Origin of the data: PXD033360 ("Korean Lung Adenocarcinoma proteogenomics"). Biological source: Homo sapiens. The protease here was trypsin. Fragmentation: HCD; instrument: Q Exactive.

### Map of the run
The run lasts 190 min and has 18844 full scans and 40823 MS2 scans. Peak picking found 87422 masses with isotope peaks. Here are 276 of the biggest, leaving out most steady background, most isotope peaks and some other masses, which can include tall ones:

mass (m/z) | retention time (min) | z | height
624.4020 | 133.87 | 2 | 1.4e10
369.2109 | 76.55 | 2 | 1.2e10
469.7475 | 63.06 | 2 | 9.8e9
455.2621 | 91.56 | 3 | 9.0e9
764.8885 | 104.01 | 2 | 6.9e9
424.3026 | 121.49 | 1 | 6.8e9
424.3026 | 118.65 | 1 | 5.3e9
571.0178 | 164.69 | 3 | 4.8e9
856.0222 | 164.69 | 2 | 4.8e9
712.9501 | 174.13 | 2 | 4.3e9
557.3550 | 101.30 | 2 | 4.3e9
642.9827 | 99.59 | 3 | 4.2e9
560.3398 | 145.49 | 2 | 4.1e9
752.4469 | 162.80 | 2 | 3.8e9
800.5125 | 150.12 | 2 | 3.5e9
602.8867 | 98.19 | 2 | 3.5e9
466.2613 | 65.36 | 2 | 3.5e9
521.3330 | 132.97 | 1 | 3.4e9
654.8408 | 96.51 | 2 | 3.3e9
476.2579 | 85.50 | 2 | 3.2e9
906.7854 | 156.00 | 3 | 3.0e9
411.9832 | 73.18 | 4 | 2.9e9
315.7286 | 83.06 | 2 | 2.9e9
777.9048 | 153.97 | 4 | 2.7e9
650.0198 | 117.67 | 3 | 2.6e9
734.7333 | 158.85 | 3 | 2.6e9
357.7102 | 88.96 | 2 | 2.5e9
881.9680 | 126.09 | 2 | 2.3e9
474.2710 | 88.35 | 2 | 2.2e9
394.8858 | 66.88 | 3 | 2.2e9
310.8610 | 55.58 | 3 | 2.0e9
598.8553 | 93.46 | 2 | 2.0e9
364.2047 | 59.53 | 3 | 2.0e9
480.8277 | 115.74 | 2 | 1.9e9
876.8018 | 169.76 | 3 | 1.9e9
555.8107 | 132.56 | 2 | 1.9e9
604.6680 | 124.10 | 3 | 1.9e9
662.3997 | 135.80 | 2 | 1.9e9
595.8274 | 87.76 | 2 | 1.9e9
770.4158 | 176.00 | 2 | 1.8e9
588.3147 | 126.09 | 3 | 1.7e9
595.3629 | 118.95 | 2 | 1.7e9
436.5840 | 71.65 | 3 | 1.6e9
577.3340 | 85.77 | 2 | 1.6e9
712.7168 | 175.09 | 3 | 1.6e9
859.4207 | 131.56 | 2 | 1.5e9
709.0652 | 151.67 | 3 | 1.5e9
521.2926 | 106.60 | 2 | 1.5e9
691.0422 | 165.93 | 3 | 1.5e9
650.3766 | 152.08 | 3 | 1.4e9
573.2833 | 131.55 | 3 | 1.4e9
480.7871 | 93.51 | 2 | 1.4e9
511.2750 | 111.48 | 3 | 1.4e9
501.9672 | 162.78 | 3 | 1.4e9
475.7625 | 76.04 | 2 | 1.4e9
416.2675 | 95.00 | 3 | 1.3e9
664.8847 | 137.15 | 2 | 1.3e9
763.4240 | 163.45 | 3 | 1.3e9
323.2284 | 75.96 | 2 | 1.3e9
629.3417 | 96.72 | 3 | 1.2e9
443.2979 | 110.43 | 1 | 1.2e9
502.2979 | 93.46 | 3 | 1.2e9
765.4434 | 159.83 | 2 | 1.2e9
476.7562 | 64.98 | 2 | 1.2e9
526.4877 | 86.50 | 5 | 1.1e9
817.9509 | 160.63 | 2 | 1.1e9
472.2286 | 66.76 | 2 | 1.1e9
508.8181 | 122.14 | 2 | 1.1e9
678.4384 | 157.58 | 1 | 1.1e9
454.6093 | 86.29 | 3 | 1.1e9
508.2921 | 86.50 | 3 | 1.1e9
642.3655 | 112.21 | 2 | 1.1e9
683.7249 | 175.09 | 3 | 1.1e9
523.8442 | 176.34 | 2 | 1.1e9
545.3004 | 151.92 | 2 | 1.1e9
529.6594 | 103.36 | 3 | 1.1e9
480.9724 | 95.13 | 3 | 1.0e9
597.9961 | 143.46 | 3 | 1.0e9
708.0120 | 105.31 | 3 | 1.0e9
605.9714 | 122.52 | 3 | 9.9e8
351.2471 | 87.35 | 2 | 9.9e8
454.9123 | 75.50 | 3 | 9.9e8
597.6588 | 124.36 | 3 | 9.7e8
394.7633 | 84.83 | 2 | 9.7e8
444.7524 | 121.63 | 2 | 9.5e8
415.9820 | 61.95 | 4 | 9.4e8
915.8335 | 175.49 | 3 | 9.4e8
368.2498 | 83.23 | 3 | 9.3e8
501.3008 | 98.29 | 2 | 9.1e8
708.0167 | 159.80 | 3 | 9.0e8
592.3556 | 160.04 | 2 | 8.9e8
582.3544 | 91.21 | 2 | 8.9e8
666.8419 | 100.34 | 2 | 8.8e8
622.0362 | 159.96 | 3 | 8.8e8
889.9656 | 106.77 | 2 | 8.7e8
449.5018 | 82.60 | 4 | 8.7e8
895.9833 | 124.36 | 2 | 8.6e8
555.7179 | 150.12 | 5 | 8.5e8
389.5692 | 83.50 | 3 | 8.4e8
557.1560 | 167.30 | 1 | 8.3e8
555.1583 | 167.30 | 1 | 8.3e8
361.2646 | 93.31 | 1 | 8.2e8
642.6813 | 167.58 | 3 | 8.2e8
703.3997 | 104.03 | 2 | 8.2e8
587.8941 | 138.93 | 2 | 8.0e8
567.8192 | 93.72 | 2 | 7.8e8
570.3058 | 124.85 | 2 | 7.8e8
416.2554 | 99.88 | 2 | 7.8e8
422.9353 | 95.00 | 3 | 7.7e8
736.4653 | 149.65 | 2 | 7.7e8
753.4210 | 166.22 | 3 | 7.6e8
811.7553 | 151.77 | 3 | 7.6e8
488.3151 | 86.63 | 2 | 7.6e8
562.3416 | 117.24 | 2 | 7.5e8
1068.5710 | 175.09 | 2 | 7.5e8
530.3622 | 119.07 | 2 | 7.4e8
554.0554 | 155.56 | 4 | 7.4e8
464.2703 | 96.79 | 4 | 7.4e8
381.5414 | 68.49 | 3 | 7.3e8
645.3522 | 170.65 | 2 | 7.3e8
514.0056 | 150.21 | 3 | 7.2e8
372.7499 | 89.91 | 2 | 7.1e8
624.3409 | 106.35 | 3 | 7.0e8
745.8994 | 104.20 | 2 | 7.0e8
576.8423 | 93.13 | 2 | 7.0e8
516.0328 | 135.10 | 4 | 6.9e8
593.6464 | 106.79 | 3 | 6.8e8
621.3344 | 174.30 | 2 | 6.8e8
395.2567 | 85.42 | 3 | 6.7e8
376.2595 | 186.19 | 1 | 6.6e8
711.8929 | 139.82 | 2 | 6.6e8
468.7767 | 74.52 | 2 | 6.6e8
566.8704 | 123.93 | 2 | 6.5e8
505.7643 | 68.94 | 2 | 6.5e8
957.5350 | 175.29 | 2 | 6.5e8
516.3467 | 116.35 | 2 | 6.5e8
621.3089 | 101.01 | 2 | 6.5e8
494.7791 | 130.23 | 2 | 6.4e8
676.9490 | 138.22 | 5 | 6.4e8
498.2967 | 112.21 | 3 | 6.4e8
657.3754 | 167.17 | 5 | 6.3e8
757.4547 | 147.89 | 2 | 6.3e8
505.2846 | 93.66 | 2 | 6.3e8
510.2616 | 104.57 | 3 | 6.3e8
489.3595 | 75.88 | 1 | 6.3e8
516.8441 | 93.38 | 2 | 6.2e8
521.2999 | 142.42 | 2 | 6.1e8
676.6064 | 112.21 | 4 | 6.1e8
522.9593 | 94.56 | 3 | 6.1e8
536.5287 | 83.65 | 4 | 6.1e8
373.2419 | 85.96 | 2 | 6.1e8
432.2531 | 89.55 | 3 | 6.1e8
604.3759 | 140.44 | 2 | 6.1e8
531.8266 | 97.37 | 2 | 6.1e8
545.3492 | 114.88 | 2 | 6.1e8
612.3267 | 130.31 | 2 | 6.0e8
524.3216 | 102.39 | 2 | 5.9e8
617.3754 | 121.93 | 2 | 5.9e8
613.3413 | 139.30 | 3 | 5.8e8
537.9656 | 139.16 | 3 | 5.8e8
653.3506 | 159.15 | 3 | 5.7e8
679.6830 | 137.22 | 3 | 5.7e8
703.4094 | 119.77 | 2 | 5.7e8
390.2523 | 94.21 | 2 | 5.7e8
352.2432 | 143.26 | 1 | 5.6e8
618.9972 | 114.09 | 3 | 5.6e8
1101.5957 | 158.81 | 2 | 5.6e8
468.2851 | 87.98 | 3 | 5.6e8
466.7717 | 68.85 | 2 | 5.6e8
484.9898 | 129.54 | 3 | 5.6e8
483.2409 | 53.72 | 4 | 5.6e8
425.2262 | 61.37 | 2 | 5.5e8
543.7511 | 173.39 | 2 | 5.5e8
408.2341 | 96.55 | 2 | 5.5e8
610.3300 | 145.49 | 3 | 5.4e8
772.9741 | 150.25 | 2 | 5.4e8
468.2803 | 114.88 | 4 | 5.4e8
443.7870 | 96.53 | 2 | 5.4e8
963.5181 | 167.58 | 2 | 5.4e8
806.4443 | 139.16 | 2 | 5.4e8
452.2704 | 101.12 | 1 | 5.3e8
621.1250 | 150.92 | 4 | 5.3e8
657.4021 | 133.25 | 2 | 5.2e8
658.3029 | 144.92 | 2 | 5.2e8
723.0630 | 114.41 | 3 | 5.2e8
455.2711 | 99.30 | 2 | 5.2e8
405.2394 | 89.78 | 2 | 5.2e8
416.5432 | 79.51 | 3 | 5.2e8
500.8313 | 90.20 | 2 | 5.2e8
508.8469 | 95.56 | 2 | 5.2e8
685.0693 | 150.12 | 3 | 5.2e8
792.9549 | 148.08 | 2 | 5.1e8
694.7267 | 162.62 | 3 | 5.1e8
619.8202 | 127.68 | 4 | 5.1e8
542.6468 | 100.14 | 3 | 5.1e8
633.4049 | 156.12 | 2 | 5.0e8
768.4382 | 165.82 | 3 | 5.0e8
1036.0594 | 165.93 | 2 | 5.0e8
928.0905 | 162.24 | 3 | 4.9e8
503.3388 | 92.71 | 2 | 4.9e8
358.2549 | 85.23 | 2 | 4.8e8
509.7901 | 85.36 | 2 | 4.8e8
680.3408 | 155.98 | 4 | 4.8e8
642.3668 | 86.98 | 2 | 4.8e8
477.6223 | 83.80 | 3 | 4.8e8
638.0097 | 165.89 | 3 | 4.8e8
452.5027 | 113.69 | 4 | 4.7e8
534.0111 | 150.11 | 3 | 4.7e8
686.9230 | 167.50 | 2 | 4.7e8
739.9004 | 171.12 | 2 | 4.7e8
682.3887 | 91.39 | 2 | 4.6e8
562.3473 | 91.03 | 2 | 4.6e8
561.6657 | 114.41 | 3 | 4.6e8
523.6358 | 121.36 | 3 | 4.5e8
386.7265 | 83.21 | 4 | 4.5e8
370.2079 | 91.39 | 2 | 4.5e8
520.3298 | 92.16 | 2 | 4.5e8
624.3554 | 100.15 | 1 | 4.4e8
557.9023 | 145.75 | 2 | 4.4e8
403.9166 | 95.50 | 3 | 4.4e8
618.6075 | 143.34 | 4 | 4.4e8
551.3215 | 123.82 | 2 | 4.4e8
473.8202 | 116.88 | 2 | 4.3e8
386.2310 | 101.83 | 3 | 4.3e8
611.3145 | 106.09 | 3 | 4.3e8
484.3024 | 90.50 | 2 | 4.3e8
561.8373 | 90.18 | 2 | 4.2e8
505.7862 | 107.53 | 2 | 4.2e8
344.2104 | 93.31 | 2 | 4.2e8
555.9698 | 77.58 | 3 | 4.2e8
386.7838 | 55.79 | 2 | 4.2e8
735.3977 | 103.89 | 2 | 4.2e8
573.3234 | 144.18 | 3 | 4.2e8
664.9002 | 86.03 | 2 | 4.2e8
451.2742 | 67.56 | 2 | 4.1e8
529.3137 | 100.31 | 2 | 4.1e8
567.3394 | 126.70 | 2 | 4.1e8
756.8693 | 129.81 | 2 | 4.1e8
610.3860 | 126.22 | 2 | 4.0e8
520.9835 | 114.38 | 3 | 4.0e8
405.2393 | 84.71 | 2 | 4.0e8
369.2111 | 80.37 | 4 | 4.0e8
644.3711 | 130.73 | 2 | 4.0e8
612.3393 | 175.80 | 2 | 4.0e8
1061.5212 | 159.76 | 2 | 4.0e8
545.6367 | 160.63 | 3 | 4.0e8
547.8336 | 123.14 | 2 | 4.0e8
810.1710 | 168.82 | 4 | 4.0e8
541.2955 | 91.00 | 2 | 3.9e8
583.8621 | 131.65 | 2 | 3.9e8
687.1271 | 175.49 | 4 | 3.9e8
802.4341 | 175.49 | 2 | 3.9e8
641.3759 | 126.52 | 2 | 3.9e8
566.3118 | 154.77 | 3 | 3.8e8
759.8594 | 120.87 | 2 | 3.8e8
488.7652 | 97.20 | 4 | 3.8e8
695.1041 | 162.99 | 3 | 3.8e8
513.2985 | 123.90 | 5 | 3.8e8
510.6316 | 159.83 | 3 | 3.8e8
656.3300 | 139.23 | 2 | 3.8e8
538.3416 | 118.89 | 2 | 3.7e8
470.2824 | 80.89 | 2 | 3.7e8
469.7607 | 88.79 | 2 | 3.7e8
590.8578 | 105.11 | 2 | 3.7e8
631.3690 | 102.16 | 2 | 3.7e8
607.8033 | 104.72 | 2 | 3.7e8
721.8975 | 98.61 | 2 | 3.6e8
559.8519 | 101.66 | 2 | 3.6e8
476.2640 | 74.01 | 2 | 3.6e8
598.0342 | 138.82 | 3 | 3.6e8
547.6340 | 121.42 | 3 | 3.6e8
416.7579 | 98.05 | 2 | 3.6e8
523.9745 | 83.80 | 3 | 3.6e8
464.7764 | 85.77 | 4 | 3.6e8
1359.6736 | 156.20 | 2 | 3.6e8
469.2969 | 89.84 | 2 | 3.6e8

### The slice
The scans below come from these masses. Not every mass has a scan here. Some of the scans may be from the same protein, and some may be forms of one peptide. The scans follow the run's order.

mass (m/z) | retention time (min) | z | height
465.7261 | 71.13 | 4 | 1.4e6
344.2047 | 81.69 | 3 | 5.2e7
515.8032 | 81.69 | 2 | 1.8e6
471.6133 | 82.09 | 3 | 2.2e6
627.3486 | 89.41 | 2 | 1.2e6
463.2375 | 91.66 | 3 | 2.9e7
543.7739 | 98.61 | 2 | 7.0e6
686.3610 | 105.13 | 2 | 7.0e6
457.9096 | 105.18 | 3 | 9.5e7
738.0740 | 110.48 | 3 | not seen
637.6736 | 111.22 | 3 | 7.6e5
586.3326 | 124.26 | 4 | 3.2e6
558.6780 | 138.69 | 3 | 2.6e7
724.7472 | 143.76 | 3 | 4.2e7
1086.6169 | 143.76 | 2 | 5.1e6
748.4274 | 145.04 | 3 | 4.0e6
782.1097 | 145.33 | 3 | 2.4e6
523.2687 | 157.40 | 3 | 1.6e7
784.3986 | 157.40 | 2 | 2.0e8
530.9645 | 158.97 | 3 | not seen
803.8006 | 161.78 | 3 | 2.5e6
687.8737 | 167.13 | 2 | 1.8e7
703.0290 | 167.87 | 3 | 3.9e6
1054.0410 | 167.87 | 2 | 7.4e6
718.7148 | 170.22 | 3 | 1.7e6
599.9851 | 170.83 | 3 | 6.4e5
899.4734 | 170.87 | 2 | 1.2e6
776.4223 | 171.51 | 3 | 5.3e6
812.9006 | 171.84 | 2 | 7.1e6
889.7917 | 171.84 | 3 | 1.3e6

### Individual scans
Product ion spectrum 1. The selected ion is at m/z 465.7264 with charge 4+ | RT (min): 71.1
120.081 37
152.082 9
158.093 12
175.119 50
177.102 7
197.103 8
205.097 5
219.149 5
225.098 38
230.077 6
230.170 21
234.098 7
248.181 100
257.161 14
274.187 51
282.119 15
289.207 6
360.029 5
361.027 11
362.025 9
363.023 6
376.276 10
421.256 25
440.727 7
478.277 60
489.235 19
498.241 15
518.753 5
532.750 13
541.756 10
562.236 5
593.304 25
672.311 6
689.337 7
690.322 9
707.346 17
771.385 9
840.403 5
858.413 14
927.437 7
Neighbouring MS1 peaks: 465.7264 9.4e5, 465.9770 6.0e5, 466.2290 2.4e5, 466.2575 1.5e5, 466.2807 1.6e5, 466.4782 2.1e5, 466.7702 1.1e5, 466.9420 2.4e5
Possible sequences:
* (+229.16)-HSGPNSADSANDGFVR | 0.99
Source protein: Heterogeneous nuclear ribonucleoprotein F (HNRNPF, P52597)
Fragment annotation:
478.28 y4
274.19 y2
175.12 y1
120.08 imm. F
593.30 y5
421.26 y3
230.17 tag ion
489.24 b8-H2O++
707.35 y6
498.24 b8++
257.16 y2-NH3
532.75 b9-H2O++
158.09 y1-NH3
541.76 b9++
690.32 y6-NH3
440.73 b7++
177.10 GF-CO internal
689.34 y6-H2O
230.08 ND internal
205.10 GF internal

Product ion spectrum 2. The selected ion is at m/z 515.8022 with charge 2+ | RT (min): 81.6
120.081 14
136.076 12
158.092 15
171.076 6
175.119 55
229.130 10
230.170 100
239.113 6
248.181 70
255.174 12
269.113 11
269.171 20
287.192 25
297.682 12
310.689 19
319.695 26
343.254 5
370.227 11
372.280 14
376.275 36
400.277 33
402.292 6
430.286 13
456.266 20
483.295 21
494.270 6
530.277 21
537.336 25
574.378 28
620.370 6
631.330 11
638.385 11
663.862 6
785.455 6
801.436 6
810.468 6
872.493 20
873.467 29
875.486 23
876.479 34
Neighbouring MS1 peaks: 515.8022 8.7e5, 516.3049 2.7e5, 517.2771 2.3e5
Possible sequences:
* (+229.16)-GLHTFAR | 0.99
Source protein: Agrin (AGRN, O00468)
Fragment annotation:
230.17 tag ion
175.12 y1
400.28 b2
319.70 b4++
287.19 b1
537.34 b3
310.69 b4-H2O++
158.09 y1-NH3
120.08 imm. F
372.28 a2
638.39 b4
631.33 y5
229.13 y2-NH3
620.37 b4-H2O
494.27 y4
785.46 b5

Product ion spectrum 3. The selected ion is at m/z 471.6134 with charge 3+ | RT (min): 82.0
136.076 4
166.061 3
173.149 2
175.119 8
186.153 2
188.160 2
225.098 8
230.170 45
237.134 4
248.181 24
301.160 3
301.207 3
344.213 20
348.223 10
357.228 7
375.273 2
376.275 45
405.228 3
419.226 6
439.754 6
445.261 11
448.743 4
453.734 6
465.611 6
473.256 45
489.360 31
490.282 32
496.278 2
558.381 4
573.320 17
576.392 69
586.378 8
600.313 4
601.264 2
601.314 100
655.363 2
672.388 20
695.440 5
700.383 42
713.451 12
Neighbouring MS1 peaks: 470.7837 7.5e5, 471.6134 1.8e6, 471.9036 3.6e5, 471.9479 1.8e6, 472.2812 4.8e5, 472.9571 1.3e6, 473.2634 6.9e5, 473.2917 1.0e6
Possible sequences:
* (+229.16)-NEQVHSLK(+229.16) | 0.99
Source protein: Microtubule-associated protein RP/EB family member 2 (MAPRE2, Q15555)
Fragment annotation:
601.31 b3
576.39 y3
473.26 b2
376.28 y1
230.17 tag ion
700.38 b4
489.36 y2
672.39 a4
344.21 b1
573.32 a3
713.45 y4
445.26 a2
348.22 y4-H2O++
225.10 HS internal
357.23 y4++
453.73 b6-H2O++
419.23 b5++
465.61 p-H2O+++
695.44 y4-H2O
558.38 y3-H2O
237.13 VH internal

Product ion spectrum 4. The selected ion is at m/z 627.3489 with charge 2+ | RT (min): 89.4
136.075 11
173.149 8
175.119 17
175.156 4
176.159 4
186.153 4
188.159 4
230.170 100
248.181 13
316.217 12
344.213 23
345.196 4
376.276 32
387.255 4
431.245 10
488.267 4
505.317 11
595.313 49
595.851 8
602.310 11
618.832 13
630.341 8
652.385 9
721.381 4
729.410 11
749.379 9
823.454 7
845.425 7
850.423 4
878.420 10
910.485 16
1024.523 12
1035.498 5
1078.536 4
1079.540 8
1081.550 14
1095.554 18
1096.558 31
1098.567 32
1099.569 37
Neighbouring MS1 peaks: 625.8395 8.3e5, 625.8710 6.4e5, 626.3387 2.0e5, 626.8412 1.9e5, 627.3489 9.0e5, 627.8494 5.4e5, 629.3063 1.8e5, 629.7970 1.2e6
Possible sequences:
* (+229.16)-NSGNFQ(+0.98)K(+229.16) | 0.99
Source protein: ATP-dependent DNA helicase Q1 (RECQL, P46063)
Fragment annotation:
230.17 tag ion
376.28 y1
344.21 b1
910.49 y6
618.83 p-NH3++
316.22 a1
602.31 b4
505.32 y2
878.42 b6
431.25 b2
652.39 y3
749.38 b5
823.45 y5
721.38 a5
850.42 a6
488.27 b3

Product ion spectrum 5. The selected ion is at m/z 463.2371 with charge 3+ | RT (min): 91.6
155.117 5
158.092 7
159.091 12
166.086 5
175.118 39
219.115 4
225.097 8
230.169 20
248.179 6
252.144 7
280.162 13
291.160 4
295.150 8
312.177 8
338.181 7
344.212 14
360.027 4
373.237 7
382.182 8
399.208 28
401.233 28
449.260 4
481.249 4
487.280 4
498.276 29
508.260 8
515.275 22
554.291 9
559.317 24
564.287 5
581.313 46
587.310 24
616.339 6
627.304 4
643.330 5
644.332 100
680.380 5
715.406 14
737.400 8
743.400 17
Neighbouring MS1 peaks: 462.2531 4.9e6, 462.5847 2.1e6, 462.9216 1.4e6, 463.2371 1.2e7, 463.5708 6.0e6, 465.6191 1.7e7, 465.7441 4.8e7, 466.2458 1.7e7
Possible sequences:
* (+229.16)-NGWGVM(+15.99)VSHR | 0.90
Source protein: Alpha-enolase (ENO1, P06733) (or a close relative)
Fragment annotation:
644.33 b4
581.31 y5-CH4SO
175.12 y1
498.28 y4
399.21 y3
401.23 b2
587.31 b3
559.32 a3
230.17 tag ion
743.40 b5
344.21 b1
715.41 a5
159.09 imm. W
737.40 y7-CH4SO
382.18 y3-NH3
225.10 SH internal
312.18 y2
295.15 y2-NH3
373.24 a2
158.09 y1-NH3
616.34 a4
680.38 y6-CH4SO
481.25 y4-NH3
627.30 b4-NH3

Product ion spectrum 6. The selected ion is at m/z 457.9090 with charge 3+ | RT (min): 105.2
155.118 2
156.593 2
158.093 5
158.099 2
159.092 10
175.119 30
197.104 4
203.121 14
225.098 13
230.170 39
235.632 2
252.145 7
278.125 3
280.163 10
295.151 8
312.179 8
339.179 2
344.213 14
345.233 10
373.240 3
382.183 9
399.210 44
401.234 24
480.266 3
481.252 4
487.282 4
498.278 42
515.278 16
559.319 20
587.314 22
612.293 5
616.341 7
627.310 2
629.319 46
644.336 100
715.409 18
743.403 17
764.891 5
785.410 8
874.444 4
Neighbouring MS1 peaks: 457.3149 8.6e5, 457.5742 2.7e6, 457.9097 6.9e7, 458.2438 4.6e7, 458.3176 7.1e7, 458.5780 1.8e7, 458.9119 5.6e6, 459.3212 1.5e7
Compared with scan 5, the neutral mass is about 15.98 Da lighter. The peaks in common include scan 5's b2, b3, b4, b5, y1, y2, y3 and y4.
Possible sequences:
* (+229.16)-NGWGVMVSHR | 0.99
Source protein: Alpha-enolase (ENO1, P06733) (or a close relative)
Fragment annotation:
644.34 b4
629.32 y5
399.21 y3
498.28 y4
230.17 tag ion
175.12 y1
401.23 b2
587.31 b3
559.32 a3
715.41 a5
743.40 b5
344.21 b1
225.10 SH internal
159.09 imm. W
382.18 y3-NH3
785.41 y7
312.18 y2
295.15 y2-NH3
616.34 a4
612.29 y5-NH3
158.09 y1-NH3
874.44 b6
197.10 SH-CO internal
481.25 y4-NH3
480.27 y4-H2O
373.24 a2
627.31 b4-NH3
156.59 y2++

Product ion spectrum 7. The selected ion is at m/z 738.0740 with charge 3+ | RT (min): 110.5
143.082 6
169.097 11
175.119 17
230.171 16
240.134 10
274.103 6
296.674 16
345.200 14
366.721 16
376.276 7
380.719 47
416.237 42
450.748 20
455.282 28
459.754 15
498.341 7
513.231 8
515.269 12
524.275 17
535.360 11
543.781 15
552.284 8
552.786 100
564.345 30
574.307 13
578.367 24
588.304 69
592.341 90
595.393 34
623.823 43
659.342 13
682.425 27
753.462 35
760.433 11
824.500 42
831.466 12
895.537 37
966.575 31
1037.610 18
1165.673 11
Possible sequences:
* (+229.16)-PQHPAASEGAAAAAASPPLLR | 0.99
Source protein: Synaptic vesicle membrane protein VAT-1 homolog (VAT1, Q99536)
Fragment annotation:
552.79 b9++
592.34 b3
588.30 b10++
380.72 b5++
623.82 b11++
824.50 y8
416.24 b6++
895.54 y9
753.46 y7
595.39 y5
966.58 y10
564.35 a3
455.28 b2
682.43 y6
578.37 y5-NH3
450.75 b7-H2O++
1037.61 y11
175.12 y1
524.28 b8++
296.67 b3++
230.17 tag ion
459.75 b7++
543.78 b9-H2O++
345.20 b4++
659.34 b12++
831.47 b6
515.27 b8-H2O++
1165.67 y13
760.43 b5
169.10 PA internal
240.13 PAA internal
513.23 PAASEG internal
498.34 y4
143.08 AA internal
274.10 SEG internal

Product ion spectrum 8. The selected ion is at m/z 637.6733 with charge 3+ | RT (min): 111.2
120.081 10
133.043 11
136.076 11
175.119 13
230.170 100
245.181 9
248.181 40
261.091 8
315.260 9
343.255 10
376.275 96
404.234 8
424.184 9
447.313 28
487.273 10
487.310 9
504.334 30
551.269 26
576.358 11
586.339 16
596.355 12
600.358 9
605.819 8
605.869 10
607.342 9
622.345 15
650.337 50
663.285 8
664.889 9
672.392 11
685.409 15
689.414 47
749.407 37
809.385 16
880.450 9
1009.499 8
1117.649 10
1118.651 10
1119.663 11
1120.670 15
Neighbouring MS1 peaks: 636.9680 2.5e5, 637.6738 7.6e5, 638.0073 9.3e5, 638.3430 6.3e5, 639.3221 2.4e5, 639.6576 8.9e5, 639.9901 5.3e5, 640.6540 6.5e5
Possible sequences:
* (+229.16)-SSM(+15.99)VVMENVGQQK(+229.16) | 0.99
Source protein: ATP-dependent DNA helicase Q1 (RECQL, P46063)
Fragment annotation:
230.17 tag ion
376.28 y1
650.34 b4
689.41 y4
749.41 b5
504.33 y2
551.27 b3
586.34 b4-CH4SO
685.41 b5-CH4SO
622.35 a4
672.39 y4-NH3
487.27 b3-CH4SO
487.31 y2-NH3
880.45 b6
261.09 ME internal
404.23 b2

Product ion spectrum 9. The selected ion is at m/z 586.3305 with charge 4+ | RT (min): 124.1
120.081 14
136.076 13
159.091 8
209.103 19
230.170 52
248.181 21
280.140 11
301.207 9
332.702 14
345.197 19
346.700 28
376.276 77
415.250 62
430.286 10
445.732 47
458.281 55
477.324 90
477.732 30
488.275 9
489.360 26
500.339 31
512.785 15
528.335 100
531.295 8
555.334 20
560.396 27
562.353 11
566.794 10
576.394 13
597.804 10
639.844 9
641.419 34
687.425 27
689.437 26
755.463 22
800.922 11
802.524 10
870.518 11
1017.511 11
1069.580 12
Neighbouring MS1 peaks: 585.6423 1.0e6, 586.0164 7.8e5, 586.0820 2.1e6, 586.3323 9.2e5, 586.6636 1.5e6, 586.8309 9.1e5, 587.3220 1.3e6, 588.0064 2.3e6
Possible sequences:
* (+229.16)-ANLLNNEAHAITM(+15.99)QVTK(+229.16) | 0.99
Source protein: ATP-dependent DNA helicase Q1 (RECQL, P46063)
Fragment annotation:
528.34 b3
477.32 y2
376.28 y1
415.25 b2
230.17 tag ion
641.42 b4
500.34 a3
687.43 y4-NH3
755.46 b5
209.10 AH internal
576.39 y3
1069.58 b8
280.14 AHA internal
301.21 b1

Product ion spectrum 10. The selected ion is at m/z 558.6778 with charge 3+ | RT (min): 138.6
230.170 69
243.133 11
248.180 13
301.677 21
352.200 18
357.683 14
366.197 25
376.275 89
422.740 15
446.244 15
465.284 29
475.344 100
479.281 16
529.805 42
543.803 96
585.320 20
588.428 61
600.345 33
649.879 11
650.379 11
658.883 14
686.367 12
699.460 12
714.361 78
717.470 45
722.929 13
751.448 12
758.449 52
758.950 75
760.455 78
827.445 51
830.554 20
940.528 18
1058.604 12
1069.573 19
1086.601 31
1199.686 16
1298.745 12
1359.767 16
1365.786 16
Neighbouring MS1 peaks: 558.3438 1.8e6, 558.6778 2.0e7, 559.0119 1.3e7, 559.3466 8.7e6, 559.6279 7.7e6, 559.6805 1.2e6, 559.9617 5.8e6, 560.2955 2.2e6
Possible sequences:
* (+229.16)-SERELLEIVK(+229.16) | 0.99
Source protein: S-adenosylmethionine synthase isoform type-2 (MAT2A, P31153)
Fragment annotation:
475.34 y2
543.80 b7++
376.28 y1
714.36 b4-NH3
230.17 tag ion
588.43 y3
827.45 b5-NH3
717.47 y4
600.35 b8++
1086.60 b7
366.20 b4++
301.68 b3++
830.55 y5
585.32 b3-NH3
1069.57 b7-NH3
940.53 b6-NH3
479.28 b6++
1199.69 b8
422.74 b5++
446.24 b2
357.68 b4-NH3++
1058.60 a7
699.46 y4-H2O
1298.75 b9
243.13 EL internal
650.38 b9++ isotope
649.88 b9++

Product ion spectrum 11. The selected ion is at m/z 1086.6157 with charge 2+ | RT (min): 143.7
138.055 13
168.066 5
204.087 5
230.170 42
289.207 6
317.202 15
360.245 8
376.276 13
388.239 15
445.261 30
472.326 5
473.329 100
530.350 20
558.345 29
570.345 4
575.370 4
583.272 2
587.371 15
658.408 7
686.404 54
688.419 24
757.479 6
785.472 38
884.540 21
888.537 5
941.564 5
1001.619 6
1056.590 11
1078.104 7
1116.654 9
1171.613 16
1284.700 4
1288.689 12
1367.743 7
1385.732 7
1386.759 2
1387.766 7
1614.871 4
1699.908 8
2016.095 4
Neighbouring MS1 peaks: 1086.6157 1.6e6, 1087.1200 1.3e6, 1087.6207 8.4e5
Possible sequences:
* (+229.16)-SAGIQVVGDDLTVTNPK(+229.16) | 0.99
Source protein: Alpha-enolase (ENO1, P06733)
Fragment annotation:
473.33 y2
686.40 b5
230.17 tag ion
785.47 b6
445.26 b3
558.35 b4
688.42 y4
884.54 b7
530.35 a4
1171.61 b10
587.37 y3
388.24 b2
317.20 b1
376.28 y1
1288.69 y10
1056.59 b9
1116.65 y8
360.25 a2
1699.91 b15
1387.77 y11
1367.74 b12-H2O
1078.10 p-NH3++
658.41 a5
757.48 a6
289.21 a1
1001.62 y7
888.54 y6
941.56 b8
1284.70 b11
570.35 y3-NH3

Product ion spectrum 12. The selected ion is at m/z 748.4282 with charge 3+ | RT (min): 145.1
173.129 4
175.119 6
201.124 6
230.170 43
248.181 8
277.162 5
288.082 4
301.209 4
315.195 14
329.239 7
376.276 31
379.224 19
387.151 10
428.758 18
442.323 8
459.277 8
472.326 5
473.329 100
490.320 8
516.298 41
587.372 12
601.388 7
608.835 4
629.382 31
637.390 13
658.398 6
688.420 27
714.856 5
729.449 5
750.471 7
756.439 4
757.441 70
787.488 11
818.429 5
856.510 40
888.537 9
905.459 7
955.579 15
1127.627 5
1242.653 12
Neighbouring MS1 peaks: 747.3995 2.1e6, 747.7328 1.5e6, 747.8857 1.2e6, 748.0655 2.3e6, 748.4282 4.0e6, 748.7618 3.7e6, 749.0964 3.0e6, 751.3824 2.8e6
Against scan 11, the neutral mass is about 71.05 Da heavier. Shared peaks include that scan's y1, y2, y3, y4 and y6. Shifted by that mass: scan 11's b2 to 459.28 (b3 here), b3 to 516.30 (b4 here), b4 to 629.38 (b5 here), b5 to 757.44 (b6 here), b6 to 856.51 (b7 here).
Possible sequences:
* (+229.16)-ASAGIQVVGDDLTVTNPK(+229.16) | 0.99
Source protein: Alpha-enolase (ENO1, P06733)
Fragment annotation:
473.33 y2
757.44 b6
230.17 tag ion
516.30 b4
856.51 b7
629.38 b5
376.28 y1
688.42 y4
955.58 b8
587.37 y3
1242.65 b11
787.49 y5
387.15 VGDD internal
888.54 y6
459.28 b3
601.39 a5
201.12 TV internal
1127.63 b10
729.45 a6
173.13 TV-CO internal
301.21 b1
288.08 GDD internal

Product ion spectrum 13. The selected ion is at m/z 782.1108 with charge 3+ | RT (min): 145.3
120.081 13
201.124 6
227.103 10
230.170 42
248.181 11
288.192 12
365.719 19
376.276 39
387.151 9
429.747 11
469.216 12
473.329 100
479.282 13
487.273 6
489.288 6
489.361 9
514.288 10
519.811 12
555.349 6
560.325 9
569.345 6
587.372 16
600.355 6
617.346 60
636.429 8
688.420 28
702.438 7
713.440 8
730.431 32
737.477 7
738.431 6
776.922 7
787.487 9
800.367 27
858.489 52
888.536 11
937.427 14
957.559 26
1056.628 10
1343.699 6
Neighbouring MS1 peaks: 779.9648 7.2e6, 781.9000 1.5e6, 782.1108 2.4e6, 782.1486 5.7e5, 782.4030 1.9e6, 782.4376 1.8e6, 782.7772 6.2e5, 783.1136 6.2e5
Compared with scan 12, the neutral mass is about 101.05 Da heavier. Shared peaks include scan 12's y1, y2, y3, y4, y5 and y6. Moved by the same mass: scan 12's b3 to 560.33 (b4 here), b4 to 617.35 (b5 here), b5 to 730.43 (b6 here), b6 to 858.49 (b7 here), b7 to 957.56 (b8 here).
Possible sequences:
* (+229.16)-TASAGIQVVGDDLTVTNPK(+229.16) | 0.99
Source protein: Alpha-enolase (ENO1, P06733)
Fragment annotation:
473.33 y2
617.35 b5
858.49 b7
230.17 tag ion
376.28 y1
730.43 b6
688.42 y4
957.56 b8
587.37 y3
888.54 y6
1056.63 b9
787.49 y5
560.33 b4
387.15 VGDD internal
702.44 a6
1343.70 b12
201.12 TV internal
489.29 b3

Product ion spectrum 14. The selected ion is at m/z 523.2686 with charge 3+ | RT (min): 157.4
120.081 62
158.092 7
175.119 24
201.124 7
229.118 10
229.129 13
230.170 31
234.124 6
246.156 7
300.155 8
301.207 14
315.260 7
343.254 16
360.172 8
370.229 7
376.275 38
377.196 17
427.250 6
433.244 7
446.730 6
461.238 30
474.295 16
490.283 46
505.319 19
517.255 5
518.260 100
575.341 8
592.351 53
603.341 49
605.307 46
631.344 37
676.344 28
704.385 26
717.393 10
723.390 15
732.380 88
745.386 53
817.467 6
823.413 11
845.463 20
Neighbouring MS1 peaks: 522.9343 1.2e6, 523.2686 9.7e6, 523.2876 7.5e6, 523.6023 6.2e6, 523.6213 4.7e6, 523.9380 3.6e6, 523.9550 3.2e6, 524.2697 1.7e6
Possible sequences:
* (+229.16)-AC(+57.02)GLNFADLMAR | 0.99
Source protein: Synaptic vesicle membrane protein VAT-1 homolog (VAT1, Q99536)
Fragment annotation:
518.26 b3
120.08 imm. F
745.39 b5
490.28 y4
605.31 y5
631.34 b4
230.17 tag ion
461.24 b2
676.34 y6
175.12 y1
377.20 y3
301.21 b1
229.13 y2-NH3
823.41 y7
717.39 a5
229.12 DL internal
300.16 ADL internal
360.17 y3-NH3
201.12 DL-CO internal
246.16 y2
158.09 y1-NH3
433.24 a2

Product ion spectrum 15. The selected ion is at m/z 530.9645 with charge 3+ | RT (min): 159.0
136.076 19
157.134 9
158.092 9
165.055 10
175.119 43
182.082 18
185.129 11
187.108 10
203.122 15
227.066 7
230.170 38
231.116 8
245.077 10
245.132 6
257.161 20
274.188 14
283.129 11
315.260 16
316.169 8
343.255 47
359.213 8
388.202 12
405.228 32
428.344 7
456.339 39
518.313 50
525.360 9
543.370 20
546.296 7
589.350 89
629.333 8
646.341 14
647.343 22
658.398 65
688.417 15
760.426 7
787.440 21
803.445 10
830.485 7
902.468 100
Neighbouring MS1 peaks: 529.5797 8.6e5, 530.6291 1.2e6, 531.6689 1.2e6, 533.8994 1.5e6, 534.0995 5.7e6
Possible sequences:
* (+229.16)-LLSDEDVALMVR picked at isotope +1 | 0.99
Source protein: Neutrophil cytosol factor 4 (NCF4, Q15080)
Fragment annotation:
902.47 b6
589.35 y5
658.40 b4
518.31 y4
343.26 b1
175.12 y1
456.34 b2
230.17 tag ion
405.23 y3
787.44 b5
543.37 b3
257.16 y2-NH3
315.26 a1
688.42 y6
203.12 MV-CO internal
274.19 y2
388.20 y3-NH3
185.13 AL internal
245.08 DE internal
803.45 y7
157.13 AL-CO internal
525.36 b3-H2O
158.09 y1-NH3
231.12 MV internal
316.17 ALM internal
428.34 a2
227.07 DE-H2O internal
245.13 LM internal

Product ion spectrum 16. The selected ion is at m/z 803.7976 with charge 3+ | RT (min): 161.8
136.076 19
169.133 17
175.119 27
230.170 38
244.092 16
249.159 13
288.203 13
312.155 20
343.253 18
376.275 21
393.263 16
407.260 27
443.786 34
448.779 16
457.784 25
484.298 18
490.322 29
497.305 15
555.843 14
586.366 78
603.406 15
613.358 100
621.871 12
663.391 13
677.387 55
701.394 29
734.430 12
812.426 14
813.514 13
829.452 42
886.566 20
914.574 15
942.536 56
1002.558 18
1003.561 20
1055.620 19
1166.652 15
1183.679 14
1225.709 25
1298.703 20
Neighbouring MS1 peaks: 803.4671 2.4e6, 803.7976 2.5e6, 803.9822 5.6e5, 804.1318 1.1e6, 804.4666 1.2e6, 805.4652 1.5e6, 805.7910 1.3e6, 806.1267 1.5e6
Possible sequences:
* (+229.16)-RISVQTPVDQLLQDGLQLR picked at isotope +1 | 0.99
Source protein: Myotubularin-related protein 5 (SBF1, O95248)
Fragment annotation:
613.36 b9++
586.37 y5
942.54 y8
677.39 b10++
829.45 y7
230.17 tag ion
701.39 y6
407.26 b5++
175.12 y1
1225.71 b9
457.78 b6++
1298.70 y11
312.16 PVD internal
1055.62 y9
244.09 DQ internal
448.78 b6-H2O++
497.31 b7-H2O++
1166.65 y10-NH3
1183.68 y10
555.84 b8++
812.43 y7-NH3
813.51 b5
288.20 y2

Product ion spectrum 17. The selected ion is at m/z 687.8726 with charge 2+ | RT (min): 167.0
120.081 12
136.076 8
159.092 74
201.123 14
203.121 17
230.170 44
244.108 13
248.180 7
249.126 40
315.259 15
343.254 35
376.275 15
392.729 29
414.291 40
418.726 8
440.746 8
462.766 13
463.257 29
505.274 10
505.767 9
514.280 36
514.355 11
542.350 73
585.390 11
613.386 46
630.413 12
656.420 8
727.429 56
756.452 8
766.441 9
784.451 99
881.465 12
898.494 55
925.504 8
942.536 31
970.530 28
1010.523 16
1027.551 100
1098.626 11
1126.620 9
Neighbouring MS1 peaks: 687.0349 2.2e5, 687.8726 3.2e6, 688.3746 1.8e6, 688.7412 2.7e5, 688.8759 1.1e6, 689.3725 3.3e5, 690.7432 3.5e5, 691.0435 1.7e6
Possible sequences:
* (+229.16)-LAQANGWGVMV | 0.99
Source protein: Alpha-enolase (ENO1, P06733)
Fragment annotation:
1027.55 b8
784.45 b6
159.09 imm. W
542.35 b3
727.43 b5
613.39 b4
230.17 tag ion
249.13 y2
414.29 b2
343.25 b1
942.54 a7
970.53 b7
1010.52 b8-NH3
315.26 a1
244.11 GW internal
585.39 a4
514.36 a3
1098.63 a9
766.44 b6-H2O
1126.62 b9
756.45 a6

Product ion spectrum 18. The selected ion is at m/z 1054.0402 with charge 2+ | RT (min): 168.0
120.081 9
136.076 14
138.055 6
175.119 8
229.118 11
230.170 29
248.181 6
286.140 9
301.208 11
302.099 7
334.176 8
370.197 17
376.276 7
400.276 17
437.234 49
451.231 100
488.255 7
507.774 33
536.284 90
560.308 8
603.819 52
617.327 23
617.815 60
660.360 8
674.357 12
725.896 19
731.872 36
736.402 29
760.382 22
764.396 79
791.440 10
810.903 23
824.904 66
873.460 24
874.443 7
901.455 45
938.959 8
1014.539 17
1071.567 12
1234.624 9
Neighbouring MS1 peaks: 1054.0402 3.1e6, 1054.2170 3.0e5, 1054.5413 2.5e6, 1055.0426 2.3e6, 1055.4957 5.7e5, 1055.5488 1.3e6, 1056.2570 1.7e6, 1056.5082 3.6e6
Possible sequences:
* (+229.16)-AVC(+57.02)GFHLGYLDGEVELV | 0.99
Source protein: Synaptic vesicle membrane protein VAT-1 homolog (VAT1, Q99536)
Fragment annotation:
536.28 b8++
764.40 b5
824.90 b13++
617.82 b9++
901.46 b6
731.87 b11++
230.17 tag ion
736.40 a5
873.46 y8
617.33 b4
1014.54 b7
400.28 b2
136.08 imm. Y
674.36 b10++
1071.57 b8
229.12 LD internal
301.21 b1
120.08 imm. F
286.14 LDG internal
1234.62 b9
938.96 b15++
334.18 LGY internal
560.31 b3
874.44 b14++
302.10 DGE internal

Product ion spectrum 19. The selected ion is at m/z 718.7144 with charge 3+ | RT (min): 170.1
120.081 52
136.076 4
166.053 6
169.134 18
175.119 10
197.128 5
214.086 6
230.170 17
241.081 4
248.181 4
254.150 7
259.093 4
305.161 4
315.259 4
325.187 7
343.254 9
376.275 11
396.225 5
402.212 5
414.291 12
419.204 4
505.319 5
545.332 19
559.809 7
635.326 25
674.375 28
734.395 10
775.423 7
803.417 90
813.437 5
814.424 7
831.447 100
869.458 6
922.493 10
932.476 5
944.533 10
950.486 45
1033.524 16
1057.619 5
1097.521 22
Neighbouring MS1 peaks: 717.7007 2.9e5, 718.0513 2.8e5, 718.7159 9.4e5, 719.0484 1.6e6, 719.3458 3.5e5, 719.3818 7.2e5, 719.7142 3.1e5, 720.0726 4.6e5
Possible sequences:
* (+229.16)-LAMQ(+0.98)EFM(+15.99)ILPVGAANFR | 0.99
Source protein: Alpha-enolase (ENO1, P06733)
Fragment annotation:
831.45 y8
803.42 b5
120.08 imm. F
950.49 b6
674.38 b4
635.33 y6
1097.52 b7
545.33 b3
169.13 PV-CO internal
230.17 tag ion
1033.52 b7-CH4SO
414.29 b2
922.49 a6
944.53 y9
175.12 y1
734.40 y7
343.25 b1
814.42 y8-NH3
775.42 a5
254.15 PVG internal
325.19 PVGA internal
932.48 b6-H2O
197.13 PV internal
1057.62 y10
396.23 PVGAA internal
419.20 y3-NH3
305.16 y2-NH3
259.09 Q(+0.98)E internal
241.08 Q(+0.98)E-H2O internal
315.26 a1

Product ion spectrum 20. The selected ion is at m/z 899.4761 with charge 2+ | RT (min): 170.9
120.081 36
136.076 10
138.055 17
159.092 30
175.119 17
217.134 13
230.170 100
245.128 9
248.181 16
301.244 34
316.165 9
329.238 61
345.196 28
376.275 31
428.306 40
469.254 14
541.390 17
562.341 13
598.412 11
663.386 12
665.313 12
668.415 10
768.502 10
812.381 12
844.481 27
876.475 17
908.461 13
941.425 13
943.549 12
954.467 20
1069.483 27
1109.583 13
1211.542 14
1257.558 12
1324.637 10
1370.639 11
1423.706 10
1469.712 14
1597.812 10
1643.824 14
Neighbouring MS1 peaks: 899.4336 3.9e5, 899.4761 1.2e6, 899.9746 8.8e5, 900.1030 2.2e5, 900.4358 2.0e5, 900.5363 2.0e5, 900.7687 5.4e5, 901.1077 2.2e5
Possible sequences:
* (+229.16)-VVIGMDVAAS(+27.99)EFFR | 0.85
Source protein: Alpha-enolase (ENO1, P06733)
Fragment annotation:
230.17 tag ion
329.24 b1
428.31 b2
120.08 imm. F
301.24 a1
844.48 b6
954.47 y8
175.12 y1
541.39 b3
469.25 y3
1469.71 y13
1257.56 y11
943.55 b7
598.41 b4
1370.64 y12

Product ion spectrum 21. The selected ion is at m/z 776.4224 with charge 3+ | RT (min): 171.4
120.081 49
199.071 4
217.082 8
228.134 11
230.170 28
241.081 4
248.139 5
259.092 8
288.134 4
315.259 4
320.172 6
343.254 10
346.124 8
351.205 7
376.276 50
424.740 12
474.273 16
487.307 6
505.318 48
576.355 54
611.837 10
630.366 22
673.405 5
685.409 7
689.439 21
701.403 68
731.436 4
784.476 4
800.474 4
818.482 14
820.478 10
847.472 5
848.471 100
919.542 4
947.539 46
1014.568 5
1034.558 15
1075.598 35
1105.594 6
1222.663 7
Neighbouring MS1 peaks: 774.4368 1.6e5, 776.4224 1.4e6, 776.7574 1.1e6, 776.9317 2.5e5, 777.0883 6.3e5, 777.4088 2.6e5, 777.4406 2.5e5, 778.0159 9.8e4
Possible sequences: unidentified

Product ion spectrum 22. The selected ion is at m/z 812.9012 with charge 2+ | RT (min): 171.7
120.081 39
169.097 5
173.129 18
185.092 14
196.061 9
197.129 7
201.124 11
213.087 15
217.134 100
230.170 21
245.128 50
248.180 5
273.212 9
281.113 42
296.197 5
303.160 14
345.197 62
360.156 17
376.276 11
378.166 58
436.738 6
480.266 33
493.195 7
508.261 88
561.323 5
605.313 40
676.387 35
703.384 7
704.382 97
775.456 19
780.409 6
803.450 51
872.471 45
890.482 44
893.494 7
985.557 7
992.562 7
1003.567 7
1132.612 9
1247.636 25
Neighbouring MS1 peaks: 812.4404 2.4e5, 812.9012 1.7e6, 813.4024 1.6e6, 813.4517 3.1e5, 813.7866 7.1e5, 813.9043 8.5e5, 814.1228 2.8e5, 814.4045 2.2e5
Possible sequences:
* (+229.16)-DYPVVSIEDPFD | 0.99
Source protein: Alpha-enolase (ENO1, P06733) (or a close relative)
Fragment annotation:
217.13 PF-CO internal
704.38 b4
508.26 b2
345.20 b1
378.17 y3
803.45 b5
245.13 PF internal
872.47 b6-H2O
890.48 b6
281.11 y2
605.31 b3
120.08 imm. F
676.39 a4
480.27 a2
1247.64 b9
230.17 tag ion
775.46 a5
173.13 SI-CO internal
360.16 y3-H2O
213.09 DP internal
185.09 DP-CO internal
201.12 SI internal
1132.61 b8
1003.57 b7
985.56 b7-H2O
197.13 PV internal
493.20 y4
296.20 PVV internal

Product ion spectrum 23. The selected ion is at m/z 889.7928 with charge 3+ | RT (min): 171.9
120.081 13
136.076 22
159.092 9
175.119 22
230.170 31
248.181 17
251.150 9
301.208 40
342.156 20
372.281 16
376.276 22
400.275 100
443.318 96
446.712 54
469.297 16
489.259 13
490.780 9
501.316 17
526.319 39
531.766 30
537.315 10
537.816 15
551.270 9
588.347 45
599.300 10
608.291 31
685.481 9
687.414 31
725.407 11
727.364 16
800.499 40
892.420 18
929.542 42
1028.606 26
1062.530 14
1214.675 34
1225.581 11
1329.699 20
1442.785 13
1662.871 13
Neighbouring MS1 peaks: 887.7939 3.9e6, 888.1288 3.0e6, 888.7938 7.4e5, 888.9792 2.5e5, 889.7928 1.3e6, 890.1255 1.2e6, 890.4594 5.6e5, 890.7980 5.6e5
Possible sequences:
* (+229.16)-AVC(+47.98)GFHLGYLDGEVELVSGVVAR | 0.90
Source protein: Synaptic vesicle membrane protein VAT-1 homolog (VAT1, Q99536)
Fragment annotation:
400.28 b2
446.71 b6++
588.35 y6
929.54 y9
301.21 b1
800.50 y8
1214.68 y12
230.17 tag ion
687.41 y7
608.29 b4
531.77 b8++
1028.61 y10
175.12 y1
136.08 imm. Y
1329.70 y13
342.16 GFH internal
892.42 b6
501.32 y5
372.28 a2
1062.53 b8
120.08 imm. F
1662.87 y16
1442.79 y14
1225.58 b9
551.27 b3
251.15 HL internal

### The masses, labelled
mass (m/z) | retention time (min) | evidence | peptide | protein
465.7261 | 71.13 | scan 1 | (+229.16)-HSGPNSADSANDGFVR | HNRNPF
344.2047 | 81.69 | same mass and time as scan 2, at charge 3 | (+229.16)-GLHTFAR | AGRN
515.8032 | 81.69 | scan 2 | (+229.16)-GLHTFAR | AGRN
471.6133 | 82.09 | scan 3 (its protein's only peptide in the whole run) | (+229.16)-NEQVHSLK(+229.16) | MAPRE2 (rests on one peptide)
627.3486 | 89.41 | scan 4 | (+229.16)-NSGNFQ(+0.98)K(+229.16) | RECQL
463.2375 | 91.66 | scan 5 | (+229.16)-NGWGVM(+15.99)VSHR | ENO1 (or a close relative)
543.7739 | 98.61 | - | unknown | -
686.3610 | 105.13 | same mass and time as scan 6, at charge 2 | (+229.16)-NGWGVMVSHR | ENO1 (or a close relative)
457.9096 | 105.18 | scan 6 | (+229.16)-NGWGVMVSHR | ENO1 (or a close relative)
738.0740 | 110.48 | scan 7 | (+229.16)-PQHPAASEGAAAAAASPPLLR | VAT1
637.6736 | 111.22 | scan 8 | (+229.16)-SSM(+15.99)VVMENVGQQK(+229.16) | RECQL
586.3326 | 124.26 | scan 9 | (+229.16)-ANLLNNEAHAITM(+15.99)QVTK(+229.16) | RECQL
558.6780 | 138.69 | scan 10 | (+229.16)-SERELLEIVK(+229.16) | MAT2A
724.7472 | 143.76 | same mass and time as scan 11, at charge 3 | (+229.16)-SAGIQVVGDDLTVTNPK(+229.16) | ENO1
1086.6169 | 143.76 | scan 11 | (+229.16)-SAGIQVVGDDLTVTNPK(+229.16) | ENO1
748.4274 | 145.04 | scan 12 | (+229.16)-ASAGIQVVGDDLTVTNPK(+229.16) | ENO1
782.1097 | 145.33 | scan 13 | (+229.16)-TASAGIQVVGDDLTVTNPK(+229.16) | ENO1
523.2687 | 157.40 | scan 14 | (+229.16)-AC(+57.02)GLNFADLMAR | VAT1
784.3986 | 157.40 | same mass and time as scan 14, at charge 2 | (+229.16)-AC(+57.02)GLNFADLMAR | VAT1
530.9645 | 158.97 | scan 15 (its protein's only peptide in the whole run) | (+229.16)-LLSDEDVALMVR picked at isotope +1 | NCF4 (rests on one peptide)
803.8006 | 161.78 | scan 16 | (+229.16)-RISVQTPVDQLLQDGLQLR picked at isotope +1 | SBF1
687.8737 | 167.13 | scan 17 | (+229.16)-LAQANGWGVMV | ENO1
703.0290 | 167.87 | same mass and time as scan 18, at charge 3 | (+229.16)-AVC(+57.02)GFHLGYLDGEVELV | VAT1
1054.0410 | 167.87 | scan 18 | (+229.16)-AVC(+57.02)GFHLGYLDGEVELV | VAT1
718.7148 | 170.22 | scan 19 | (+229.16)-LAMQ(+0.98)EFM(+15.99)ILPVGAANFR | ENO1
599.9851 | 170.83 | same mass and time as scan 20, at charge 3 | (+229.16)-VVIGMDVAAS(+27.99)EFFR | ENO1
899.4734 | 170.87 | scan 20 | (+229.16)-VVIGMDVAAS(+27.99)EFFR | ENO1
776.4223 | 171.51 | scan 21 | unknown | -
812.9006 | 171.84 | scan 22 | (+229.16)-DYPVVSIEDPFD | ENO1 (or a close relative)
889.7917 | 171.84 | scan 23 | (+229.16)-AVC(+47.98)GFHLGYLDGEVELVSGVVAR | VAT1

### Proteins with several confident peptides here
- Scans 4, 8 and 9: 3 peptides of ATP-dependent DNA helicase Q1 (RECQL, P46063). These scans cover residues 427-439, 576-592 and 619-625 of its 649 residues.
- Scans 5, 6, 11, 12, 13, 17, 19, 20 and 22: 8 peptides of Alpha-enolase (ENO1, P06733). These scans cover residues 163-179, 240-253, 286-297, 308-326 and 359-372 of its 434 residues. 2 of the peptides could also come from a close relative.
- Scans 7, 14, 18 and 23: 4 peptides of Synaptic vesicle membrane protein VAT-1 homolog (VAT1, Q99536). These scans cover residues 29-49, 85-96 and 322-344 of its 393 residues.